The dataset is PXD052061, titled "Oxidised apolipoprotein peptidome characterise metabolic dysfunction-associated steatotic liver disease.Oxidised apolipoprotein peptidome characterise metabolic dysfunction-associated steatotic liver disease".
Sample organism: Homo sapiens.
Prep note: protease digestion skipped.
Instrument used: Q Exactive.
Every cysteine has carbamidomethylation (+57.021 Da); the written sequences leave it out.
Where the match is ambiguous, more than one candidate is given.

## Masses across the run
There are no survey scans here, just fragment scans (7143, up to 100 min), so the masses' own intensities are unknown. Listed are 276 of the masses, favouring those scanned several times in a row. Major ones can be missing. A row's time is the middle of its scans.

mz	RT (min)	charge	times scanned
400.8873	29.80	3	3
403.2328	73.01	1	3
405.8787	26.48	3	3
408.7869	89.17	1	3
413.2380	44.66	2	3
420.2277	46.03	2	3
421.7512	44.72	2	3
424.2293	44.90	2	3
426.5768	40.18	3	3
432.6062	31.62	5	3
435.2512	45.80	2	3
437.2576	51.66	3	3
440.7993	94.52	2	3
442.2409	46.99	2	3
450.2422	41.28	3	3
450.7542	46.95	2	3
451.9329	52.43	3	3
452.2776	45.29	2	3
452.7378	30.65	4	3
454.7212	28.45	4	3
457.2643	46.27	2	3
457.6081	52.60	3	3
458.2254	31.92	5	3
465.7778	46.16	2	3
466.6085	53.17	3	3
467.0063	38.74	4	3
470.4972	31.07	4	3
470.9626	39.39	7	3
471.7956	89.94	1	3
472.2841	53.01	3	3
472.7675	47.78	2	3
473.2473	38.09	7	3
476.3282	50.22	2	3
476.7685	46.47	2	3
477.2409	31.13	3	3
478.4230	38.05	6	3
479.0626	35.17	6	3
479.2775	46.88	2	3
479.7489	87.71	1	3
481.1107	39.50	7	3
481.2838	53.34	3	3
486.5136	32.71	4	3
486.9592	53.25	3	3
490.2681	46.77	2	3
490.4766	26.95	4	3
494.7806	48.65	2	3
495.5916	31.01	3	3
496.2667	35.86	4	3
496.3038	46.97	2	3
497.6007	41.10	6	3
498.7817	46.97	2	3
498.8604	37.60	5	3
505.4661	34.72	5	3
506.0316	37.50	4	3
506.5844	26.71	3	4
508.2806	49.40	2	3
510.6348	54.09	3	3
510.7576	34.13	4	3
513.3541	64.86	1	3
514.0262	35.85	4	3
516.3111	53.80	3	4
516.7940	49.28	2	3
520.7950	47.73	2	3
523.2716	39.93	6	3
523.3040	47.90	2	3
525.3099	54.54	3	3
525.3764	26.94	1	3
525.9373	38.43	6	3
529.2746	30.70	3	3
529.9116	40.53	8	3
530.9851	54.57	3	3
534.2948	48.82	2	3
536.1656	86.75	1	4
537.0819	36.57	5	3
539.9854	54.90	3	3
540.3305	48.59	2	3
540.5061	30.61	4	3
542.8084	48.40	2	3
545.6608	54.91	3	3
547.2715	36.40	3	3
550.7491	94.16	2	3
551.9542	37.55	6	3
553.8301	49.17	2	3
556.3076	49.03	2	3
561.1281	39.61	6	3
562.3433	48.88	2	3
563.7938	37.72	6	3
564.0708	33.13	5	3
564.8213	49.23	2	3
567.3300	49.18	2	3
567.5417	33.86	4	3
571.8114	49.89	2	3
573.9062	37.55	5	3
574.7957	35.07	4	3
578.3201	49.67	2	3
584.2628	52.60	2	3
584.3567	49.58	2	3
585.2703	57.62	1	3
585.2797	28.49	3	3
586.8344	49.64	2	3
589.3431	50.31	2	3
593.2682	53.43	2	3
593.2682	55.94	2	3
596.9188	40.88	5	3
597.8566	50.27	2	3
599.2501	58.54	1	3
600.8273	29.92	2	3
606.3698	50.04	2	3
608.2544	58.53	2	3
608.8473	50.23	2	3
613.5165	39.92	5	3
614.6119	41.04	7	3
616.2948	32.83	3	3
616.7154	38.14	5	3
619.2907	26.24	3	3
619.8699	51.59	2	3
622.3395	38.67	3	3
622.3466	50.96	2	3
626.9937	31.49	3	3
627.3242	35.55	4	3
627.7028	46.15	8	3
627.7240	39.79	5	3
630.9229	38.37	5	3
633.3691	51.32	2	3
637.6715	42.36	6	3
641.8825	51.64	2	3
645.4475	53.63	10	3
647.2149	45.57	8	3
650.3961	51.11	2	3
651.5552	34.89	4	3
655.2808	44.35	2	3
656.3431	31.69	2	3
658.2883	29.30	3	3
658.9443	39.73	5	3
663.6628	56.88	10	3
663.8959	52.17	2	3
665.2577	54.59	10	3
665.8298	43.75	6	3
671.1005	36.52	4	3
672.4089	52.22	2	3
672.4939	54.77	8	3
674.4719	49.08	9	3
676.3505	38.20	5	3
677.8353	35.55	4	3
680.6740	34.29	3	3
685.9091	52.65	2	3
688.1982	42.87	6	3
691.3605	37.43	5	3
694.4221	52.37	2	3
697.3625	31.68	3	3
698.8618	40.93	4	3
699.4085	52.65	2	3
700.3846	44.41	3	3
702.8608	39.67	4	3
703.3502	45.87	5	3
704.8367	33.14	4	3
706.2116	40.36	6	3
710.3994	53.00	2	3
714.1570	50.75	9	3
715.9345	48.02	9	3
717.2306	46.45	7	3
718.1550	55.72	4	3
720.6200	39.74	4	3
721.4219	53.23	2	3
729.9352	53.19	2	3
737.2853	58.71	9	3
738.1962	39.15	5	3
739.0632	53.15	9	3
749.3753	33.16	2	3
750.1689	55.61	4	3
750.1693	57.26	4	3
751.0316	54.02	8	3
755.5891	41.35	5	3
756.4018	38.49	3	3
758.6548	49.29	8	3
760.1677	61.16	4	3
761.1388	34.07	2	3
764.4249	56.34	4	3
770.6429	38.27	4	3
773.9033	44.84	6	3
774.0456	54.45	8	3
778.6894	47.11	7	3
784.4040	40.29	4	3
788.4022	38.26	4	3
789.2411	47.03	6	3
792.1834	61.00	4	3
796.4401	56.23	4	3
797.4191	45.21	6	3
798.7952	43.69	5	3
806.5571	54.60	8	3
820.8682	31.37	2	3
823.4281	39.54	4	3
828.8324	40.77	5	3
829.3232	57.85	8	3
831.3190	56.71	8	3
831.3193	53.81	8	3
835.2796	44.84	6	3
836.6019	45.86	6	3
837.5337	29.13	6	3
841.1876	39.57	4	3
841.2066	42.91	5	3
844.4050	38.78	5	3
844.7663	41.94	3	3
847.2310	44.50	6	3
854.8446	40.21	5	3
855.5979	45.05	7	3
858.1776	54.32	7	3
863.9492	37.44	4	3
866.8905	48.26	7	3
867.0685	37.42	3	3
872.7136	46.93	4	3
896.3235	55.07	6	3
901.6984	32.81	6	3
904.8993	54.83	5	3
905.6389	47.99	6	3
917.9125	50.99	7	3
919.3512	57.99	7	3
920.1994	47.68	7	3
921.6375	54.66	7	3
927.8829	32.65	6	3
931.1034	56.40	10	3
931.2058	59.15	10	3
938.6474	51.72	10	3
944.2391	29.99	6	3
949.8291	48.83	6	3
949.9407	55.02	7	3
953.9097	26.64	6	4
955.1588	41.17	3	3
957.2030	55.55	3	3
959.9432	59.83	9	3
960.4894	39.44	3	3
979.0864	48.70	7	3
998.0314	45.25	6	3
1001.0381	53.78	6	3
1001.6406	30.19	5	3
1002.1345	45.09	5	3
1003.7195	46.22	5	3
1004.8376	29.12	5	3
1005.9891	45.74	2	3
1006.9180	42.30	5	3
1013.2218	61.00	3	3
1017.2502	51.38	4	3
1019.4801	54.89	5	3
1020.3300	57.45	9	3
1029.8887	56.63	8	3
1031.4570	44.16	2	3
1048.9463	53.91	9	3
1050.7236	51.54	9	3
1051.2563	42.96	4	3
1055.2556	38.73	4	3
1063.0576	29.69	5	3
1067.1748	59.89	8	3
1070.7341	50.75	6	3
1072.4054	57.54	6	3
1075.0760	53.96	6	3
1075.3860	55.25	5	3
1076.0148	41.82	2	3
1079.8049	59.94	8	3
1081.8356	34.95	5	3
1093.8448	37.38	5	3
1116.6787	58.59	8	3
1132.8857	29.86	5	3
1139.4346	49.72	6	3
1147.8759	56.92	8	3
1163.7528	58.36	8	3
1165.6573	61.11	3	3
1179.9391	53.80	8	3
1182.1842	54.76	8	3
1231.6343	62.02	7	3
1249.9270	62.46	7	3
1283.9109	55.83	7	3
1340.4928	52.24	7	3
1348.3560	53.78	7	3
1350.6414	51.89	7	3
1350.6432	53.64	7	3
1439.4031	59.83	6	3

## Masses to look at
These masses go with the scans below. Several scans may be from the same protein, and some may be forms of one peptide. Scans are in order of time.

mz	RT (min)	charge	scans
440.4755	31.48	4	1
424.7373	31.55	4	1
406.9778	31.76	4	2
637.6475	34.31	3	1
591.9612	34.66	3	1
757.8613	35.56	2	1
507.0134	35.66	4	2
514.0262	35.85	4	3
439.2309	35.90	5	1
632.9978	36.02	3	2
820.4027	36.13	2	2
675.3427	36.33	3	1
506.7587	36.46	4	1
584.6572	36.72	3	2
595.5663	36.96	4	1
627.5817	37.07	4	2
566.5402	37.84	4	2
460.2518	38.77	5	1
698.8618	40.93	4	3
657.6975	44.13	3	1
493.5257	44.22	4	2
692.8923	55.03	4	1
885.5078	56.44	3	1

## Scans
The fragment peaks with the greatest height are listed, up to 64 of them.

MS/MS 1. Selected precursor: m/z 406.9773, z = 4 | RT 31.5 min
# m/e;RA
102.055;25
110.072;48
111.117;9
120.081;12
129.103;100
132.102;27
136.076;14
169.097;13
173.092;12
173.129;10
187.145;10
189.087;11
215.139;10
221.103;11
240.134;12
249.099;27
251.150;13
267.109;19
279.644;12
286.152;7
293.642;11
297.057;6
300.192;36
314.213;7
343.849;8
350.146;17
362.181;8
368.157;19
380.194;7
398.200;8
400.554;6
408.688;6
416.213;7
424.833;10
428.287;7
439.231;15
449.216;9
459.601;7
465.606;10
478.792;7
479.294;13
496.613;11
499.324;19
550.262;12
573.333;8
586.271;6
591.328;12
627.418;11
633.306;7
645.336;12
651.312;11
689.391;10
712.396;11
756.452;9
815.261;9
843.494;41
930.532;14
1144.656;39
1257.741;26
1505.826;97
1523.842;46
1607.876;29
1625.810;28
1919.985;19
Labelled peaks:
  132.102 y1
  300.192 y3
  428.287 y4
  499.324 y5
  627.418 y6
  314.213 y6^2+
  843.494 y8
  478.792 y9^2+
  1144.656 y11
  1257.741 y12
  465.606 y13^3+
  1523.842 y14
  368.157 b3
  689.391 y13-17^2+
  1505.826 y14-18
  350.146 b3-18
  550.262 b5-18
  651.312 b6-18
  169.097 PA internal
  187.145 TL-28 internal
  189.087 ST internal
  215.139 TL internal
  249.099 EH-18 internal
  251.150 HL internal
  267.109 EH internal
  362.181 EHL-18 internal
  380.194 EHL internal
  416.213 SEKA internal
  439.231 HLST internal
  102.055 imm. E
  110.072 imm. H
Peptide matches:
1) TEHLSTLSEKAKPAL	almost certain
From: Apolipoprotein A-I (APOA1, P02647)

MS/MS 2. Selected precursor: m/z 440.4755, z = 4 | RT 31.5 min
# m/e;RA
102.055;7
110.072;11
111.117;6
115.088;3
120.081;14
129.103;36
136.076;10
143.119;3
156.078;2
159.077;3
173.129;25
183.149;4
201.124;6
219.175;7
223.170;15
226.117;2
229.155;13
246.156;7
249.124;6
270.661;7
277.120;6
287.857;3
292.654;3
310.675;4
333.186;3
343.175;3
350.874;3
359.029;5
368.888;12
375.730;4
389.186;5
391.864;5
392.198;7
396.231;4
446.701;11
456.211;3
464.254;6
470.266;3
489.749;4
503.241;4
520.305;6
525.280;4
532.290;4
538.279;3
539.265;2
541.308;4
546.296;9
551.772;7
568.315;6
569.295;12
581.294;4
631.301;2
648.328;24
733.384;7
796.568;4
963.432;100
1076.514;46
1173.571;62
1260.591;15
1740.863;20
Labelled peaks:
  246.156 y2
  648.328 y5
  389.186 y6^2+
  963.432 y8
  1076.514 y9
  1173.571 y10
  391.864 y10^3+
  1260.591 y11
  343.175 y3-18
  631.301 y5-17
  568.315 b5-18
  569.295 b5-17
  333.186 b6-18^2+
  173.129 LS-28 internal
  201.124 LS internal
  102.055 imm. E
  392.198 y10^3+ isotope
Peptide matches:
1) QEKLSPLGEEMRDRA	almost certain
From: Apolipoprotein A-I (APOA1, P02647)

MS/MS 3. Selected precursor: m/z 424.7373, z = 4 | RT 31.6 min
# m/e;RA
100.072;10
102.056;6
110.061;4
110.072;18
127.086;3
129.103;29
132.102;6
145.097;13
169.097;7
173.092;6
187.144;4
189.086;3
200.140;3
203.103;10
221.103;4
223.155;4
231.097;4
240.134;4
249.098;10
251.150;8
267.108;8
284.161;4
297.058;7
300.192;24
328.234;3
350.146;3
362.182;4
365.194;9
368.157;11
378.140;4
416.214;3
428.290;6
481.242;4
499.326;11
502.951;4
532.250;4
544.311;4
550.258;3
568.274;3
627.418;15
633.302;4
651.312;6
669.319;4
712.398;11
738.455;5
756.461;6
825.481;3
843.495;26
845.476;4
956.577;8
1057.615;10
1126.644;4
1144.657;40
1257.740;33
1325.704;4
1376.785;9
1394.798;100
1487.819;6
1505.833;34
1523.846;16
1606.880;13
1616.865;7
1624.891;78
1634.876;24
Against scan 1, the neutral mass is about 71.04 Da heavier. The peaks in common include that scan's y3, y4, y5, y6, y8, y11, y12 and y14.
Labelled peaks:
  132.102 y1
  300.192 y3
  428.290 y4
  499.326 y5
  627.418 y6
  756.461 y7
  843.495 y8
  956.577 y9
  1057.615 y10
  1144.657 y11
  1257.740 y12
  1394.798 y13
  1523.846 y14
  1624.891 y15
  173.092 b2
  738.455 y7-18
  825.481 y8-18
  1126.644 y11-18
  1376.785 y13-18
  1505.833 y14-18
  1606.880 y15-18
  145.097 a2
  169.097 PA internal
  189.086 ST internal
  200.140 KA internal
  203.103 TE-28 internal
  223.155 HL-28 internal
  231.097 TE internal
  249.098 EH-18 internal
  251.150 HL internal
  267.108 EH internal
  328.234 KAK internal
  350.146 TEH-18 internal
  368.157 TEH internal
  416.214 SEKA internal
  481.242 TEHL internal
  102.056 imm. E
  110.072 imm. H
Peptide matches:
1) ATEHLSTLSEKAKPAL	almost certain
From: Apolipoprotein A-I (APOA1, P02647)

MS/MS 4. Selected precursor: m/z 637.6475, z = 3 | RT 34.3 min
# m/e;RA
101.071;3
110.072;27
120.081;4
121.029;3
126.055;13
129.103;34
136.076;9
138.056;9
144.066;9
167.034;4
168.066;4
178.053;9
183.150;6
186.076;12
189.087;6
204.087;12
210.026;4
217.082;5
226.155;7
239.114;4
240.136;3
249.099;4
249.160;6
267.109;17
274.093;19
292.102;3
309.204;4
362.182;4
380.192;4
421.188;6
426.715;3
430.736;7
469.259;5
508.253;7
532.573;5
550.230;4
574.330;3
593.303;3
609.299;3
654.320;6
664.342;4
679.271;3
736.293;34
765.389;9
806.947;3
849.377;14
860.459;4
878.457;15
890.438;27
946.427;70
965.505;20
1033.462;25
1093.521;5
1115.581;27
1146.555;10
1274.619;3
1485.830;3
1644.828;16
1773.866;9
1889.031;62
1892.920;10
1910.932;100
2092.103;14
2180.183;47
Labelled peaks:
  421.188 y3
  550.230 y4
  679.271 y5
  736.293 y6
  849.377 y7
  946.427 y8
  1033.462 y9
  1146.555 y10
  1644.828 y14
  1773.866 y15
  267.109 b2
  380.192 b3
  508.253 b4
  765.389 b6
  965.505 b8
  249.099 b2-18
  362.182 b3-18
  860.459 b7-18
  430.736 b7-18^2+
  239.114 a2
  1910.932 parent
  101.071 imm. Q
  110.072 imm. H
Peptide matches:
1) HELQEKLSPLGEEMRD	almost certain
From: Apolipoprotein A-I (APOA1, P02647)

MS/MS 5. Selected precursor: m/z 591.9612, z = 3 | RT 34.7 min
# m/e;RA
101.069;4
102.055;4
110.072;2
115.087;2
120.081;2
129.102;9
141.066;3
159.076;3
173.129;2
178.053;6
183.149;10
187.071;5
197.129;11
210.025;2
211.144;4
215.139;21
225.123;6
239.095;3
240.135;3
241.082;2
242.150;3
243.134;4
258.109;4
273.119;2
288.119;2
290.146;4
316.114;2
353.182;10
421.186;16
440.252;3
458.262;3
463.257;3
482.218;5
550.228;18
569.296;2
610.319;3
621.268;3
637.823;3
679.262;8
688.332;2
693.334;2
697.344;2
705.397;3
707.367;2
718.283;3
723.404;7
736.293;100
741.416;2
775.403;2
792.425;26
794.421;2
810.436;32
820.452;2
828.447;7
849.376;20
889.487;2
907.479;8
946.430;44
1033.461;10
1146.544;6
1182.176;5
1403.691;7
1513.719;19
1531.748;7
Compared with scan 4, the neutral mass is about 137.06 Da lighter. Recurring here: that scan's y3, y4, y6, y7, y8, y9 and y10. Moved by the same mass: that scan's b3 to 243.134 (b2 here), b8 to 828.447 (b7 here).
Labelled peaks:
  290.146 y2
  421.186 y3
  550.228 y4
  736.293 y6
  849.376 y7
  946.430 y8
  1033.461 y9
  1146.544 y10
  637.823 y11^2+
  1403.691 y12
  1531.748 y13
  243.134 b2
  741.416 b6
  828.447 b7
  463.257 b8^2+
  273.119 y2-17
  718.283 y6-18
  693.334 y12-18^2+
  1513.719 y13-18
  225.123 b2-18
  353.182 b3-18
  610.319 b5-18
  723.404 b6-18
  810.436 b7-18
  907.479 b8-18
  102.055 a1
  215.139 a2
  159.076 GE-28 internal
  183.149 PL-28 internal
  187.071 GE internal
  211.144 PL internal
  242.150 LQ internal
  258.109 QE internal
  316.114 GEE internal
  458.262 EKLS internal
  101.069 imm. Q
Peptide matches:
1) ELQEKLSPLGEEMRD	almost certain
From: Apolipoprotein A-I (APOA1, P02647)

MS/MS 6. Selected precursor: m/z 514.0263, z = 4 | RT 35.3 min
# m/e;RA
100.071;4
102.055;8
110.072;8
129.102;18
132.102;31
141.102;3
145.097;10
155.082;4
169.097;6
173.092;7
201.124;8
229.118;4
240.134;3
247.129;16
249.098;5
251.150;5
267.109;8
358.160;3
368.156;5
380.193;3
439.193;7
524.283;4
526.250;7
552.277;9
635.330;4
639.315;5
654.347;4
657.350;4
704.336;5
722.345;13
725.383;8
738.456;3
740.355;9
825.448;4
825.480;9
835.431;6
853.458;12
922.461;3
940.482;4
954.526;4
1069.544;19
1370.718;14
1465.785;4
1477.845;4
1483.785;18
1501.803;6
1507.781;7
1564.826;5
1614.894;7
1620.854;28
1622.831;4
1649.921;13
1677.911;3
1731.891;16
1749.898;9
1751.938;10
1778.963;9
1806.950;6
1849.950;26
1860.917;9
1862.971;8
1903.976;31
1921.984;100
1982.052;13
Compared with scan 3, this peptide measures about 357.16 Da heavier. The peaks in common include that scan's b2 and y1. Moved by the same mass: scan 3's y3 to 657.350 (y6 here), y11 to 1501.803 (y14 here), y12 to 1614.894 (y15 here), y13 to 1751.938 (y16 here), y15 to 1982.052 (y18 here).
Labelled peaks:
  132.102 y1
  247.129 y2
  657.350 y6
  1501.803 y14
  1614.894 y15
  1751.938 y16
  1982.052 y18
  173.092 b2
  439.193 b4
  552.277 b5
  639.315 b6
  740.355 b7
  853.458 b8
  940.482 b9
  1564.826 b15
  1677.911 b16
  1806.950 b17
  1921.984 b18
  229.118 y2-18
  358.160 y3-18
  1483.785 y14-18
  1862.971 y17-18
  155.082 b2-18
  722.345 b7-18
  835.431 b8-18
  922.461 b9-18
  526.250 b10-18^2+
  1903.976 b18-18
  145.097 a2
  524.283 a5
  825.448 a8
  1649.921 a16
  1778.963 a17
  141.102 PA-28 internal
  169.097 PA internal
  201.124 LS internal
  249.098 EH-18 internal
  251.150 HL internal
  267.109 EH internal
  368.156 TEH internal
  380.193 EHL internal
  102.055 imm. E
  110.072 imm. H
Peptide matches:
1) ATEHLSTLSEKAKPALEDL	almost certain
From: Apolipoprotein A-I (APOA1, P02647)

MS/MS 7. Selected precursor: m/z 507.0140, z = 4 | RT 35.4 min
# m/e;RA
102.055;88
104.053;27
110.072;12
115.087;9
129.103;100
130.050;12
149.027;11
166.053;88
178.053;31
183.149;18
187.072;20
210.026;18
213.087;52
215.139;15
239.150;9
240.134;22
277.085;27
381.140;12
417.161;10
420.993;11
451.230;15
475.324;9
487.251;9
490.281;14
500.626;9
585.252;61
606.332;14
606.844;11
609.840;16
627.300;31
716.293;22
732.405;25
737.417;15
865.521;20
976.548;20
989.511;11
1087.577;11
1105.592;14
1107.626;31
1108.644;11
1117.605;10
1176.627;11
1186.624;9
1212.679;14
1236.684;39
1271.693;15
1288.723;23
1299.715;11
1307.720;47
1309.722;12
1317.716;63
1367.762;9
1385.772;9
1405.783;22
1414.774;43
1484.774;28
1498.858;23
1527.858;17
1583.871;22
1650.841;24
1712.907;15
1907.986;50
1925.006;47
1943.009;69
Labelled peaks:
  166.053 y1
  277.085 y2-18
  417.161 y4-64
  627.300 y6-64
  239.150 b2-18
  240.134 b2-17
  490.281 b4-17
  732.405 b6-17
  989.511 b8-17
  1117.605 b9-17
  1317.716 b11-17
  1414.774 b12-17
  1527.858 b13-17
  1583.871 b14-18
  1712.907 b15-18
  102.055 imm. E
  104.053 imm. M
  110.072 imm. H
Peptide matches:
1) QKLHELQEKLSPLGEEM(+15.99)	about even
From: Apolipoprotein A-I (APOA1, P02647), if the peptide is right

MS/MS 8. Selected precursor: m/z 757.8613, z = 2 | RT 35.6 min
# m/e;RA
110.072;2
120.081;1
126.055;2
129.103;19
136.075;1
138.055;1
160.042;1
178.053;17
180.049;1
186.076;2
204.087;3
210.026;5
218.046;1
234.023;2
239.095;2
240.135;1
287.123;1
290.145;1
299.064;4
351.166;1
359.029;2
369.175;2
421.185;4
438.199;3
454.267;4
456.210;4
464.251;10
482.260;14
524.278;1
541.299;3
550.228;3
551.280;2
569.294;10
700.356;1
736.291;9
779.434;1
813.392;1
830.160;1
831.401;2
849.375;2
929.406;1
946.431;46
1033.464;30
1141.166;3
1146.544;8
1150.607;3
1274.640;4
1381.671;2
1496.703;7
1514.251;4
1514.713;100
Compared with scan 5, the neutral mass is about 259.15 Da lighter. The peaks in common include that scan's y2, y3, y4, y6, y7, y8, y9 and y10. Moved by the same mass: that scan's b6 to 482.260 (b4 here), b7 to 569.294 (b5 here).
Labelled peaks:
  290.145 y2
  421.185 y3
  550.228 y4
  736.291 y6
  849.375 y7
  946.431 y8
  1033.464 y9
  1146.544 y10
  1274.640 y11
  369.175 b3
  482.260 b4
  569.294 b5
  779.434 b7
  1381.671 b12
  929.406 y8-17
  351.166 b3-18
  464.251 b4-18
  551.280 b5-18
  454.267 a4
  541.299 a5
  1514.713 parent
Peptide matches:
1) (-17.03)-QEKLSPLGEEMRD	almost certain
From: Apolipoprotein A-I (APOA1, P02647)

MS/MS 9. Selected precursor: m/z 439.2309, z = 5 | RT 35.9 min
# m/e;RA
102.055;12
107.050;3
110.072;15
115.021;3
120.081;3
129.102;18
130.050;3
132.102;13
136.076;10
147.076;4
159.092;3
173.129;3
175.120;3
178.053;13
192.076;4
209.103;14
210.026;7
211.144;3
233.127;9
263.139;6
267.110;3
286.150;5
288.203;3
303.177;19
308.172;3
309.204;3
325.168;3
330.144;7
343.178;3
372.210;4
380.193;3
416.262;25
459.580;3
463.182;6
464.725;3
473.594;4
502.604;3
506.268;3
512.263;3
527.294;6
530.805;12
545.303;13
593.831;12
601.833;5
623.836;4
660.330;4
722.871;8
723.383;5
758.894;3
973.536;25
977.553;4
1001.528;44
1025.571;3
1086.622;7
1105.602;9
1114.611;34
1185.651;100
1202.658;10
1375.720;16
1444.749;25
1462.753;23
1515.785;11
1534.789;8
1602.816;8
Labelled peaks:
  147.076 y1
  303.177 y2
  416.262 y3
  545.303 y4
  660.330 y5
  209.103 b2
  308.172 b3
  1001.528 b9
  1114.611 b10
  372.210 b10^3+
  1185.651 b11
  723.383 b13^2+
  130.050 y1-17
  286.150 y2-17
  527.294 y4-18
  973.536 a9
  1086.622 a10
  463.182 PYSD internal
  102.055 imm. E
  110.072 imm. H
  136.076 imm. Y
Peptide matches:
1) AHVDALRTHLAPYSDELRQ	almost certain
From: Apolipoprotein A-I (APOA1, P02647)

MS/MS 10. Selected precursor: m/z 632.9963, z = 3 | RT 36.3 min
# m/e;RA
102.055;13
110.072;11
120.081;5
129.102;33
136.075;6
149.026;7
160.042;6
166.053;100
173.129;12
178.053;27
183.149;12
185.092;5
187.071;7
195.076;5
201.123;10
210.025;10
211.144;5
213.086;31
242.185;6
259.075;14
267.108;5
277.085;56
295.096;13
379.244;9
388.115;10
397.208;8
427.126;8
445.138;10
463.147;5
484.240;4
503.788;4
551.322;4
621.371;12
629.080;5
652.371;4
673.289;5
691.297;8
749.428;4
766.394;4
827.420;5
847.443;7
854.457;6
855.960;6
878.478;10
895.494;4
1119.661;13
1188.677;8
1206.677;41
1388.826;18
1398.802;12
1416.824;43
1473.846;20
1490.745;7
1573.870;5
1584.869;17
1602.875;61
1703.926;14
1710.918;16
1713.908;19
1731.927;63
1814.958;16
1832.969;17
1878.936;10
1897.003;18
Labelled peaks:
  166.053 y1
  295.096 y2
  691.297 y6
  242.185 b2
  379.244 b3
  621.371 b5
  749.428 b6
  878.478 b7
  503.788 b8^2+
  1119.661 b9
  1206.677 b10
  652.371 b11^2+
  1416.824 b12
  1473.846 b13
  1602.875 b14
  1731.927 b15
  277.085 y2-18
  463.147 y4-18
  673.289 y6-18
  551.322 b9-18^2+
  1188.677 b10-18
  1398.802 b12-18
  1584.869 b14-18
  1713.908 b15-18
  1388.826 a12
  1703.926 a15
  173.129 LS-28 internal
  183.149 PL-28 internal
  185.092 SP internal
  187.071 GE internal
  201.123 LS internal
  211.144 PL internal
  267.108 HE internal
  397.208 PLGE internal
  102.055 imm. E
  110.072 imm. H
Peptide matches:
1) KLHELQEKLSPLGEEM(+15.99)	almost certain
From: Apolipoprotein A-I (APOA1, P02647)

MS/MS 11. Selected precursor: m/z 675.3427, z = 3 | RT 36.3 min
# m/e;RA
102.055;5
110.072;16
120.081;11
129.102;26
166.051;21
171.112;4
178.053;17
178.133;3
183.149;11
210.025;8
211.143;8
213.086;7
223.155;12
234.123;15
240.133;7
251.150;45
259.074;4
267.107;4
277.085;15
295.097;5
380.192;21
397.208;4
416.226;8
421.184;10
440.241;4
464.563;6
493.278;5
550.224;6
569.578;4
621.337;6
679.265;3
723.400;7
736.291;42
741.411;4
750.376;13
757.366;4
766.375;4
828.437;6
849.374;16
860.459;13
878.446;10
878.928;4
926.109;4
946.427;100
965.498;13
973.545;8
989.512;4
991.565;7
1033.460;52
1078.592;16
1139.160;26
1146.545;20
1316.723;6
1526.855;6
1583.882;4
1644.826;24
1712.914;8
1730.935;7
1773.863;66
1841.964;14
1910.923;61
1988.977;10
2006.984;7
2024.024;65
Relative to scan 4, this peptide measures about 113.09 Da heavier. Shared peaks include scan 4's y5, y6, y7, y8, y9, y10, y14 and y15. Moved by the same mass: scan 4's b2 to 380.192 (b3 here), b3 to 493.278 (b4 here), b4 to 621.337 (b5 here), b8 to 1078.592 (b9 here).
Labelled peaks:
  421.184 y3
  550.224 y4
  679.265 y5
  736.291 y6
  849.374 y7
  946.427 y8
  1033.460 y9
  1146.545 y10
  766.375 y13^2+
  1644.826 y14
  1773.863 y15
  1910.923 y16
  251.150 b2
  380.192 b3
  493.278 b4
  621.337 b5
  750.376 b6
  1078.592 b9
  267.107 y4-17^2+
  757.366 y13-18^2+
  878.928 y15-17^2+
  860.459 b7-18
  973.545 b8-18
  223.155 a2
  171.112 LG internal
  183.149 PL-28 internal
  211.143 PL internal
  397.208 PLGE internal
  102.055 imm. E
  110.072 imm. H
Peptide matches:
1) LHELQEKLSPLGEEMRD	almost certain
From: Apolipoprotein A-I (APOA1, P02647)

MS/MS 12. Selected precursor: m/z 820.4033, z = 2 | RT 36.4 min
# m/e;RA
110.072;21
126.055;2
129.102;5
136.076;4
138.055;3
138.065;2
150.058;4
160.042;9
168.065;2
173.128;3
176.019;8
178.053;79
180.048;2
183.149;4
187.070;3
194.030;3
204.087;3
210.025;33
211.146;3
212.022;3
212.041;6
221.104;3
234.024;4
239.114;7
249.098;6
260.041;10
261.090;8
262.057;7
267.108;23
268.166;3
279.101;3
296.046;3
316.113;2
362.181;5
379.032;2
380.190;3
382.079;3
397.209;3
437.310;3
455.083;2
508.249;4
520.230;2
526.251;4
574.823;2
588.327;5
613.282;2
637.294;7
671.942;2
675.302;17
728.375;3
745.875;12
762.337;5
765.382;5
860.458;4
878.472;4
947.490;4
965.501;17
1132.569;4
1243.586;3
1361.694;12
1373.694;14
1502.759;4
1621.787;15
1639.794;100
Against scan 4, this peptide measures about 271.13 Da lighter. Shared peaks include that scan's b2, b3, b4, b6 and b8. Shifted by that mass: that scan's y3 to 150.058 (y1 here), y4 to 279.101 (y2 here), y8 to 675.302 (y6 here), y9 to 762.337 (y7 here), y14 to 1373.694 (y12 here).
Labelled peaks:
  150.058 y1
  279.101 y2
  675.302 y6
  762.337 y7
  1132.569 y10
  1373.694 y12
  1502.759 y13
  267.108 b2
  380.190 b3
  508.249 b4
  637.294 b5
  765.382 b6
  878.472 b7
  965.501 b8
  588.327 b10^2+
  1361.694 b12
  745.875 b13^2+
  261.090 y2-18
  1243.586 y11-17
  249.098 b2-18
  362.181 b3-18
  860.458 b7-18
  947.490 b8-18
  239.114 a2
  1639.794 parent
  268.166 PLG internal
  316.113 GEE internal
  397.209 PLGE internal
  526.251 PLGEE internal
  110.072 imm. H
Peptide matches:
1) HELQEKLSPLGEEM	almost certain
From: Apolipoprotein A-I (APOA1, P02647)

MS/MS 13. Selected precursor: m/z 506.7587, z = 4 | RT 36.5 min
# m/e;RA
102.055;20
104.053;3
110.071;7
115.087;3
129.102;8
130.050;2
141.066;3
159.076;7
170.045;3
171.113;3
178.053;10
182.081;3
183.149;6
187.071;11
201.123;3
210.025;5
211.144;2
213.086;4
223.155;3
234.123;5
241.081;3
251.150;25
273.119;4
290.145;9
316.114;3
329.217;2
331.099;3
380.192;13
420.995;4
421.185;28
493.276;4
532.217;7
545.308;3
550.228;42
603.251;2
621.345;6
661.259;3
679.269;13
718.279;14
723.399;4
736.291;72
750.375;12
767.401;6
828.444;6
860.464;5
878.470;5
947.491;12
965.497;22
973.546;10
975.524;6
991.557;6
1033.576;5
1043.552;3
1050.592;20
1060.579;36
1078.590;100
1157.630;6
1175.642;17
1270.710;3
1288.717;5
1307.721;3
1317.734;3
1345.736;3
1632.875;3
Same neutral mass as scan 11, at another charge and at about the same time. Shared peaks include scan 11's b3, b4, b6, b9, y3, y4, y5 and y6.
Labelled peaks:
  290.145 y2
  421.185 y3
  550.228 y4
  679.269 y5
  736.291 y6
  251.150 b2
  380.192 b3
  493.276 b4
  750.375 b6
  878.470 b7
  991.557 b8
  1078.590 b9
  1175.642 b10
  1288.717 b11
  1345.736 b12
  273.119 y2-17
  532.217 y4-18
  661.259 y5-18
  718.279 y6-18
  860.464 b7-18
  973.546 b8-18
  1060.579 b9-18
  1157.630 b10-18
  1270.710 b11-18
  223.155 a2
  1050.592 a9
  159.076 GE-28 internal
  171.113 LG internal
  183.149 PL-28 internal
  187.071 GE internal
  201.123 LS internal
  211.144 PL internal
  316.114 GEE internal
  329.217 KLS internal
  102.055 imm. E
  104.053 imm. M
  110.071 imm. H
Peptide matches:
1) LHELQEKLSPLGEEMRD	almost certain
From: Apolipoprotein A-I (APOA1, P02647)

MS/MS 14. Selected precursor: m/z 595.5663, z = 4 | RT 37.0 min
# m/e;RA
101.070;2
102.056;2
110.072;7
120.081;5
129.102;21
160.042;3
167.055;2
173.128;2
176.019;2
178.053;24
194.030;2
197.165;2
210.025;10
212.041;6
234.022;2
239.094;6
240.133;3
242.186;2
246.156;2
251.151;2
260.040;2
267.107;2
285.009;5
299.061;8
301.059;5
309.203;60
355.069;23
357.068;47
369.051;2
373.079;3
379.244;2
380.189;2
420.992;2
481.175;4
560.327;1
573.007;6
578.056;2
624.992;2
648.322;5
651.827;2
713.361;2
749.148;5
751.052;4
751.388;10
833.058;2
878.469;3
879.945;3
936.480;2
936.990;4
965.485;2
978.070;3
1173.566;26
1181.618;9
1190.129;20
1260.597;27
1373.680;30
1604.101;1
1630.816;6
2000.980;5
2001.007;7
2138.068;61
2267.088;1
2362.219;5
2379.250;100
Compared with scan 2, this peptide measures about 620.36 Da heavier. The peaks in common include scan 2's y2, y5, y10 and y11.
Labelled peaks:
  246.156 y2
  648.322 y5
  1173.566 y10
  1260.597 y11
  1373.680 y12
  751.388 y13^2+
  1630.816 y14
  879.945 y15^2+
  936.480 y16^2+
  2001.007 y17
  2138.068 y18
  713.361 y18^3+
  751.052 y19^3+
  242.186 b2
  379.244 b3
  878.469 b7
  560.327 b9^2+
  1190.129 parent^2+
  2379.250 parent
  380.189 LHE internal
  101.070 imm. Q
  102.056 imm. E
  110.072 imm. H
  936.990 y16^2+ isotope
Peptide matches:
1) KLHELQEKLSPLGEEMRDRA	almost certain
From: Apolipoprotein A-I (APOA1, P02647)

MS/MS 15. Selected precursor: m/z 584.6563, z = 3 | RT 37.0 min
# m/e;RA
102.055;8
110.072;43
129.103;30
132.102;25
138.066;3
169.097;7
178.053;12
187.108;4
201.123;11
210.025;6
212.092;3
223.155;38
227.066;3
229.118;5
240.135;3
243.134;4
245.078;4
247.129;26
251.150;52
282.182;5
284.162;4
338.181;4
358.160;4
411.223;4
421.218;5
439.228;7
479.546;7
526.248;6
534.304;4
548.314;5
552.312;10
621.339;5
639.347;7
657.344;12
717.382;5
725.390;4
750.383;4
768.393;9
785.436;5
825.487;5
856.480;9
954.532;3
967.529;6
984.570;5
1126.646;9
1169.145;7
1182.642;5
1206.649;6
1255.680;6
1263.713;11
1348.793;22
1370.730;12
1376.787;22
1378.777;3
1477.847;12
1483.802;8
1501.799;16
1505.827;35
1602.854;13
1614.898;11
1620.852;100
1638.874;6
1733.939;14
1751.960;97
Compared with scan 6, the neutral mass is about 301.13 Da lighter. The peaks in common include that scan's y1, y2, y6, y14 and y15. Shifted by that mass: that scan's b5 to 251.150 (b2 here), b6 to 338.181 (b3 here), b7 to 439.228 (b4 here), b9 to 639.347 (b6 here), b15 to 1263.713 (b12 here).
Labelled peaks:
  132.102 y1
  247.129 y2
  657.344 y6
  785.436 y7
  856.480 y8
  984.570 y9
  1501.799 y14
  1614.898 y15
  251.150 b2
  338.181 b3
  439.228 b4
  552.312 b5
  639.347 b6
  768.393 b7
  967.529 b9
  548.314 b10^2+
  1263.713 b12
  1376.787 b13
  1505.827 b14
  1620.852 b15
  229.118 y2-18
  358.160 y3-18
  1182.642 y11-18
  1483.802 y14-18
  421.218 b4-18
  534.304 b5-18
  621.339 b6-18
  750.383 b7-18
  1602.854 b15-18
  223.155 a2
  1348.793 a13
  1751.960 parent
  169.097 PA internal
  201.123 LS internal
  227.066 ED-18 internal
  243.134 LE internal
  245.078 ED internal
  282.182 PAL internal
  411.223 PALE internal
  526.248 PALED internal
  102.055 imm. E
  110.072 imm. H
Peptide matches:
1) HLSTLSEKAKPALEDL	almost certain
From: Apolipoprotein A-I (APOA1, P02647)

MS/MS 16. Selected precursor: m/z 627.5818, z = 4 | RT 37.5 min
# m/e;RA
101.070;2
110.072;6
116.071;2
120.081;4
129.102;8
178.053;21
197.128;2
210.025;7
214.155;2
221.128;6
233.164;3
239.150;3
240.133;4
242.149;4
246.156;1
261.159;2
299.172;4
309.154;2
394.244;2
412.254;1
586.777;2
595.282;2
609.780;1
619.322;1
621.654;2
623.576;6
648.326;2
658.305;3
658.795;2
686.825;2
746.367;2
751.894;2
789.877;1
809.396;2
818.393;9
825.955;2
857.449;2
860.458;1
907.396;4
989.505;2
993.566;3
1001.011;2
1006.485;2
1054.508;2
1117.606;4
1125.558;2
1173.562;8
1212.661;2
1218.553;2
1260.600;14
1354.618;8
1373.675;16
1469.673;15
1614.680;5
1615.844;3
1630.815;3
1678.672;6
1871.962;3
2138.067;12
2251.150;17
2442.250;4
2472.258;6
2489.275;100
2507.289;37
Relative to scan 14, this peptide measures about 128.06 Da heavier. Shared peaks include that scan's y2, y5, y10, y11, y12, y14 and y18.
Labelled peaks:
  246.156 y2
  648.326 y5
  1173.562 y10
  1260.600 y11
  1373.675 y12
  1630.815 y14
  1871.962 y16
  1001.011 y17^2+
  2138.067 y18
  2251.150 y19
  239.150 b2-18
  240.133 b2-17
  120.081 b2-18^2+
  619.322 b5-17
  860.458 b7-17
  989.505 b8-17
  1117.606 b9-17
  857.449 b15-17^2+
  101.070 a1
  2507.289 parent
  110.072 imm. H
Peptide matches:
1) QKLHELQEKLSPLGEEMRDRA	almost certain
From: Apolipoprotein A-I (APOA1, P02647)

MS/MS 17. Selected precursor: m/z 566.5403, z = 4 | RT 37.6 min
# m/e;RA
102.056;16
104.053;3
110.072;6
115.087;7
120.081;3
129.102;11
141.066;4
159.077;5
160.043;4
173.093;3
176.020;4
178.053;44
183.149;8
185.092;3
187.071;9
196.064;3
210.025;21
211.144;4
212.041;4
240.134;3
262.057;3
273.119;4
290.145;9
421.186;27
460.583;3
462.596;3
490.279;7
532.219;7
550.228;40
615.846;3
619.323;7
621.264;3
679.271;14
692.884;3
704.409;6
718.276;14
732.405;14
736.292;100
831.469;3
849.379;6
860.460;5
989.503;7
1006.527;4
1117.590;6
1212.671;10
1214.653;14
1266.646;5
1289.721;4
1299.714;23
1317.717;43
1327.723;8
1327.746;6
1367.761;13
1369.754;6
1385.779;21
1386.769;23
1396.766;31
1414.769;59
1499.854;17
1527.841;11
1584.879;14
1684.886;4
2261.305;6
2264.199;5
Against scan 8, this peptide measures about 748.42 Da heavier. Recurring here: scan 8's y2, y3, y4, y6 and y7. Shifted by that mass: that scan's b3 to 1117.590 (b9 here), b5 to 1317.717 (b11 here), b7 to 1527.841 (b13 here).
Labelled peaks:
  290.145 y2
  421.186 y3
  550.228 y4
  679.271 y5
  736.292 y6
  849.379 y7
  240.134 b2
  490.279 b4
  619.323 b5
  732.405 b6
  860.460 b7
  989.503 b8
  1117.590 b9
  615.846 b10^2+
  1317.717 b11
  1414.769 b12
  1527.841 b13
  1584.879 b14
  273.119 y2-17
  532.219 y4-18
  718.276 y6-18
  1212.671 b10-18
  1299.714 b11-18
  1396.766 b12-18
  704.409 a6
  1289.721 a11
  1386.769 a12
  1499.854 a13
  159.077 GE-28 internal
  183.149 PL-28 internal
  185.092 SP internal
  187.071 GE internal
  211.144 PL internal
  102.056 imm. E
  104.053 imm. M
  110.072 imm. H
Peptide matches:
1) (-17.03)-QKLHELQEKLSPLGEEMRD	almost certain
From: Apolipoprotein A-I (APOA1, P02647)

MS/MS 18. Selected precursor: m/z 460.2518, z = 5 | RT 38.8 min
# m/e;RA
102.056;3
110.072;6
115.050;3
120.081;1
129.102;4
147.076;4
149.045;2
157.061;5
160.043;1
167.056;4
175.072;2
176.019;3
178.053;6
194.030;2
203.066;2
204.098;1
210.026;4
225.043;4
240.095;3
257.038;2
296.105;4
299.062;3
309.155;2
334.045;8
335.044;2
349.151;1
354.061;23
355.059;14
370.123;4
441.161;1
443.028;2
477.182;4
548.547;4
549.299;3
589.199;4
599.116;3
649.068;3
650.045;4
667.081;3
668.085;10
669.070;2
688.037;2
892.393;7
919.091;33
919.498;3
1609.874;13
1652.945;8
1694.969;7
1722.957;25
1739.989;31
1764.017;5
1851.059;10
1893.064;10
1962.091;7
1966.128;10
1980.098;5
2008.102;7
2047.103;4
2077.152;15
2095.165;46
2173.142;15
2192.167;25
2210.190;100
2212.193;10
Labelled peaks:
  147.076 y2
  204.098 y3
  1966.128 y18
  2095.165 y19
  2210.190 y20
  203.066 b2
  1609.874 b14
  1722.957 b15
  1851.059 b16
  1980.098 b17
  2192.167 y20-18
  1962.091 b17-18
  175.072 a2
  1694.969 a15
  115.050 GG internal
  102.056 imm. E
Peptide matches:
1) SDELRQRLAARLEALKENGGA	highly likely
From: Apolipoprotein A-I (APOA1, P02647)

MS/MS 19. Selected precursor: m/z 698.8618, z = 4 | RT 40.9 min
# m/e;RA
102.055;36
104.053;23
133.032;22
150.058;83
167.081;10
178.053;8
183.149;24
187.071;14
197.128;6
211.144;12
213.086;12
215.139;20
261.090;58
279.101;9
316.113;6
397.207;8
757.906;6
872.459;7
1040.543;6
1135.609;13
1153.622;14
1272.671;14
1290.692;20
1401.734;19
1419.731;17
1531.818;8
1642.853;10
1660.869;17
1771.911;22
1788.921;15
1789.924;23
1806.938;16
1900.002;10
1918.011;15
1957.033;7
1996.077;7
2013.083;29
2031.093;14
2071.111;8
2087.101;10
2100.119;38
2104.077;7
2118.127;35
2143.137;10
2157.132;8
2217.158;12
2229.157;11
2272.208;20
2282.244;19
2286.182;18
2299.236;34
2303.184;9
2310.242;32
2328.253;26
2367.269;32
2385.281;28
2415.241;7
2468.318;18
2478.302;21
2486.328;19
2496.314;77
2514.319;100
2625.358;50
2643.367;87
Against scan 12, this peptide measures about 1152.63 Da heavier. The peaks in common include scan 12's y1 and y2. Moved by the same mass: scan 12's b2 to 1419.731 (b12 here), b4 to 1660.869 (b14 here), b5 to 1789.924 (b15 here), b6 to 1918.011 (b16 here), b7 to 2031.093 (b17 here).
Labelled peaks:
  150.058 y1
  279.101 y2
  1040.543 b9
  1153.622 b10
  1290.692 b11
  1419.731 b12
  1660.869 b14
  1789.924 b15
  1918.011 b16
  2031.093 b17
  2118.127 b18
  2328.253 b20
  2385.281 b21
  2514.319 b22
  2643.367 b23
  261.090 y2-18
  1135.609 b10-18
  1272.671 b11-18
  1401.734 b12-18
  757.906 b13-18^2+
  1642.853 b14-18
  1771.911 b15-18
  1900.002 b16-18
  2013.083 b17-18
  2100.119 b18-18
  2310.242 b20-18
  2367.269 b21-18
  2496.314 b22-18
  2625.358 b23-18
  102.055 a1
  215.139 a2
  2486.328 a22
  183.149 PL-28 internal
  187.071 EG internal
  211.144 PL internal
  316.113 GEE internal
  397.207 PLGE internal
  104.053 imm. M
Peptide matches:
1) ELQEGARQKLHELQEKLSPLGEEM	almost certain
From: Apolipoprotein A-I (APOA1, P02647)

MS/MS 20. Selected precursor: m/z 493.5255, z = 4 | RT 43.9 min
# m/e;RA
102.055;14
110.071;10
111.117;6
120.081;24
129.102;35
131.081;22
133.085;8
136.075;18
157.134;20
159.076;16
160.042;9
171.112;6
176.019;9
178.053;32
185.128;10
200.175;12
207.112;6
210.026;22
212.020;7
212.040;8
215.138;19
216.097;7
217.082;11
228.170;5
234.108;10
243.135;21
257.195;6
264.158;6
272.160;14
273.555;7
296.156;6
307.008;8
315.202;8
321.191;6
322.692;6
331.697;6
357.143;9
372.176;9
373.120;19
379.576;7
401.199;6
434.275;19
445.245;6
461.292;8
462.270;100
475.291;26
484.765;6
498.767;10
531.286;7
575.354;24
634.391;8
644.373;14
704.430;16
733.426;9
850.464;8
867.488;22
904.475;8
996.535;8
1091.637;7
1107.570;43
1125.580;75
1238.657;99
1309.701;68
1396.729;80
Labelled peaks:
  234.108 y2
  475.291 y4
  704.430 y6
  867.488 y7
  996.535 y8
  498.767 y8^2+
  1125.580 y9
  1238.657 y10
  1309.701 y11
  1396.729 y12
  228.170 b2
  315.202 b3
  462.270 b4
  575.354 b5
  331.697 b6^2+
  733.426 b7
  102.055 y1-18
  216.097 y2-18
  217.082 y2-17
  850.464 y7-17
  1107.570 y9-18
  445.245 b4-17
  644.373 b6-18
  322.692 b6-18^2+
  200.175 a2
  434.275 a4
  131.081 SA-28 internal
  157.134 AL-28 internal
  159.076 SA internal
  185.128 AL internal
  215.138 LE-28 internal
  243.135 LE internal
  257.195 KK internal
  272.160 LSA internal
  372.176 LEE internal
  120.081 imm. F
  136.075 imm. Y
Peptide matches:
1) KVSFLSALEEYTKKLNT	almost certain
From: Apolipoprotein A-I (APOA1, P02647)

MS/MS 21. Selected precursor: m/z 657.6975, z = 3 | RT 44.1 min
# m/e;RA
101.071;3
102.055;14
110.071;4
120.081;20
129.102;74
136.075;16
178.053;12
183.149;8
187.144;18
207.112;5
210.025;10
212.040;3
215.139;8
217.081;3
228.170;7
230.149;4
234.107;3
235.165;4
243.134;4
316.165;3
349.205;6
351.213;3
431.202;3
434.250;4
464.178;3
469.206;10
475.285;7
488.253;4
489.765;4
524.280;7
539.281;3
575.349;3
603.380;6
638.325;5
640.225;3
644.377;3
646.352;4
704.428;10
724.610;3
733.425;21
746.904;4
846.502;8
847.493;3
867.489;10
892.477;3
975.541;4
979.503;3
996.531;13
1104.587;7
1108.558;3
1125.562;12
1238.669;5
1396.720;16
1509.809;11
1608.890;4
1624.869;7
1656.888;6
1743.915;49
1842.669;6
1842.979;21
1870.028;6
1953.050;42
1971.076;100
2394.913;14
The same neutral mass as scan 20, at another charge and at about the same time. Shared peaks include that scan's y2, y4, y6, y7, y8, y9, y10 and y12.
Labelled peaks:
  234.107 y2
  475.285 y4
  603.380 y5
  704.428 y6
  867.489 y7
  434.250 y7^2+
  996.531 y8
  1125.562 y9
  1238.669 y10
  1396.720 y12
  1509.809 y13
  1656.888 y14
  1743.915 y15
  1842.979 y16
  228.170 b2
  575.349 b5
  733.425 b7
  846.502 b8
  975.541 b9
  1104.587 b10
  1624.869 b14
  102.055 y1-18
  217.081 y2-17
  979.503 y8-17
  489.765 y8-18^2+
  1108.558 y9-17
  646.352 y11-18^2+
  746.904 y13-17^2+
  644.377 b6-18
  1971.076 parent
  215.139 LE-28 internal
  230.149 TK internal
  243.134 LE internal
  120.081 imm. F
  136.075 imm. Y
Peptide matches:
1) KVSFLSALEEYTKKLNT	almost certain
From: Apolipoprotein A-I (APOA1, P02647)

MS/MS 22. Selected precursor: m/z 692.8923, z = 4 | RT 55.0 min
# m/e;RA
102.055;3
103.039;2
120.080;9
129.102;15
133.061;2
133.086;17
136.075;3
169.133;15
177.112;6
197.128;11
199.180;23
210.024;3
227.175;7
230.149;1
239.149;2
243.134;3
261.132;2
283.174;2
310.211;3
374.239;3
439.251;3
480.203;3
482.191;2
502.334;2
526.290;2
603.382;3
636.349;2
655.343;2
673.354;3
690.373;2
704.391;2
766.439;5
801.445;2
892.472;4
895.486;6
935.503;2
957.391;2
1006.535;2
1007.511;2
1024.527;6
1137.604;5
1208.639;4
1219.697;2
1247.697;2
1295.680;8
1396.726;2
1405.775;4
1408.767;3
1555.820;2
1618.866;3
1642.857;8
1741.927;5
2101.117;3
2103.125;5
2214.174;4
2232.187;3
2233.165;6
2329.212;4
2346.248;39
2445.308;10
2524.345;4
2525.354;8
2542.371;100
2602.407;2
Labelled peaks:
  133.061 y1
  374.239 y3
  502.334 y4
  603.382 y5
  766.439 y6
  895.486 y7
  1024.527 y8
  1137.604 y9
  1208.639 y10
  1295.680 y11
  1408.767 y12
  1555.820 y13
  1642.857 y14
  1741.927 y15
  935.503 y16^2+
  2233.165 y19
  2346.248 y20
  2445.308 y21
  2542.371 y22
  636.349 y22^4+
  227.175 b2
  1007.511 y8-17
  2329.212 y20-17
  2524.345 y22-18
  2525.354 y22-17
  199.180 a2
  169.133 PV-28 internal
  197.128 PV internal
  230.149 TK internal
  243.134 LE internal
  310.211 LPV internal
  439.251 PVLE internal
  673.354 PVLESF internal
  102.055 imm. E
  120.080 imm. F
  136.075 imm. Y
Peptide matches:
1) LLPVLESFKVSFLSALEEYTKKLN	almost certain
From: Apolipoprotein A-I (APOA1, P02647)

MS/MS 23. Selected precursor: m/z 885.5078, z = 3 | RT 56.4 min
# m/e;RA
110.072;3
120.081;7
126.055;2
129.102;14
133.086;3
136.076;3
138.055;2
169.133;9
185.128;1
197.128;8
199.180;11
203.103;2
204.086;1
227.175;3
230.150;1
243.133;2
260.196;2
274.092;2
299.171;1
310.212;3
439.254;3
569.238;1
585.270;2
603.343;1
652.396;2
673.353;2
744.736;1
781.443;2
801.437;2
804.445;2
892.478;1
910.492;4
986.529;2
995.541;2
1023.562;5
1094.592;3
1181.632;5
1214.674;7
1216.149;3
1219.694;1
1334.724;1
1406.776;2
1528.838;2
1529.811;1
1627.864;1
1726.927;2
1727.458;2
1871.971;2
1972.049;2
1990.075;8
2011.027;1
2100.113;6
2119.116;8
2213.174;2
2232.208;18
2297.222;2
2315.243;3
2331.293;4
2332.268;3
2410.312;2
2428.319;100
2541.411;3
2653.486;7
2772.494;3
Against scan 22, the neutral mass is about 114.04 Da lighter. The peaks in common include scan 22's b2. Moved by the same mass: scan 22's y3 to 260.196 (y2 here), y6 to 652.396 (y5 here), y7 to 781.443 (y6 here), y8 to 910.492 (y7 here), y9 to 1023.562 (y8 here).
Labelled peaks:
  260.196 y2
  652.396 y5
  781.443 y6
  910.492 y7
  1023.562 y8
  1094.592 y9
  1181.632 y10
  1528.838 y13
  1627.864 y14
  1990.075 y17
  995.541 y17^2+
  2119.116 y18
  2232.208 y19
  2331.293 y20
  2428.319 y21
  1214.674 y21^2+
  2541.411 y22
  227.175 b2
  892.478 y7-18
  1972.049 y17-18
  986.529 y17-18^2+
  2410.312 y21-18
  199.180 a2
  169.133 PV-28 internal
  185.128 AL internal
  197.128 PV internal
  230.150 TK internal
  243.133 LE internal
  310.212 LPV internal
  439.254 PVLE internal
  673.353 PVLESF internal
  120.081 imm. F
  136.076 imm. Y
Peptide matches:
1) LLPVLESFKVSFLSALEEYTKKL	almost certain
From: Apolipoprotein A-I (APOA1, P02647)

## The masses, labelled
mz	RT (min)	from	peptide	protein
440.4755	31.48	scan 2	QEKLSPLGEEMRDRA	APOA1
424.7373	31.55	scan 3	ATEHLSTLSEKAKPAL	APOA1
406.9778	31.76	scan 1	TEHLSTLSEKAKPAL	APOA1
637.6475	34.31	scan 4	HELQEKLSPLGEEMRD	APOA1
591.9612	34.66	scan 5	ELQEKLSPLGEEMRD	APOA1
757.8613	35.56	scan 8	(-17.03)-QEKLSPLGEEMRD	APOA1
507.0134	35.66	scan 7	QKLHELQEKLSPLGEEM(+15.99) (uncertain)	APOA1, if the peptide is right
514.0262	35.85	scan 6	ATEHLSTLSEKAKPALEDL	APOA1
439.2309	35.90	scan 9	AHVDALRTHLAPYSDELRQ	APOA1
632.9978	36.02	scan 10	KLHELQEKLSPLGEEM(+15.99)	APOA1
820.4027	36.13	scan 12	HELQEKLSPLGEEM	APOA1
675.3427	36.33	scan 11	LHELQEKLSPLGEEMRD	APOA1
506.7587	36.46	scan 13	LHELQEKLSPLGEEMRD	APOA1
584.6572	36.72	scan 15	HLSTLSEKAKPALEDL	APOA1
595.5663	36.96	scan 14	KLHELQEKLSPLGEEMRDRA	APOA1
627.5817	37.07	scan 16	QKLHELQEKLSPLGEEMRDRA	APOA1
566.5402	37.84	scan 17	(-17.03)-QKLHELQEKLSPLGEEMRD	APOA1
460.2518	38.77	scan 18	SDELRQRLAARLEALKENGGA	APOA1
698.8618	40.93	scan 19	ELQEGARQKLHELQEKLSPLGEEM	APOA1
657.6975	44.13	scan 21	KVSFLSALEEYTKKLNT	APOA1
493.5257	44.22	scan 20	KVSFLSALEEYTKKLNT	APOA1
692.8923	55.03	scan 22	LLPVLESFKVSFLSALEEYTKKLN	APOA1
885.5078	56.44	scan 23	LLPVLESFKVSFLSALEEYTKKL	APOA1

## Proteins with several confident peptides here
- Scans 1, 2, 3, 4, 5, 6, 8, 9, 10, 11, 12, 13, 14, 15, 16, 17, 18, 19, 20, 21, 22 and 23: 20 peptides of Apolipoprotein A-I (APOA1, P02647). These scans cover residues 149-176, 178-211, 220-238 and 242-266 of its 267 residues. Scan 7 may belong here too.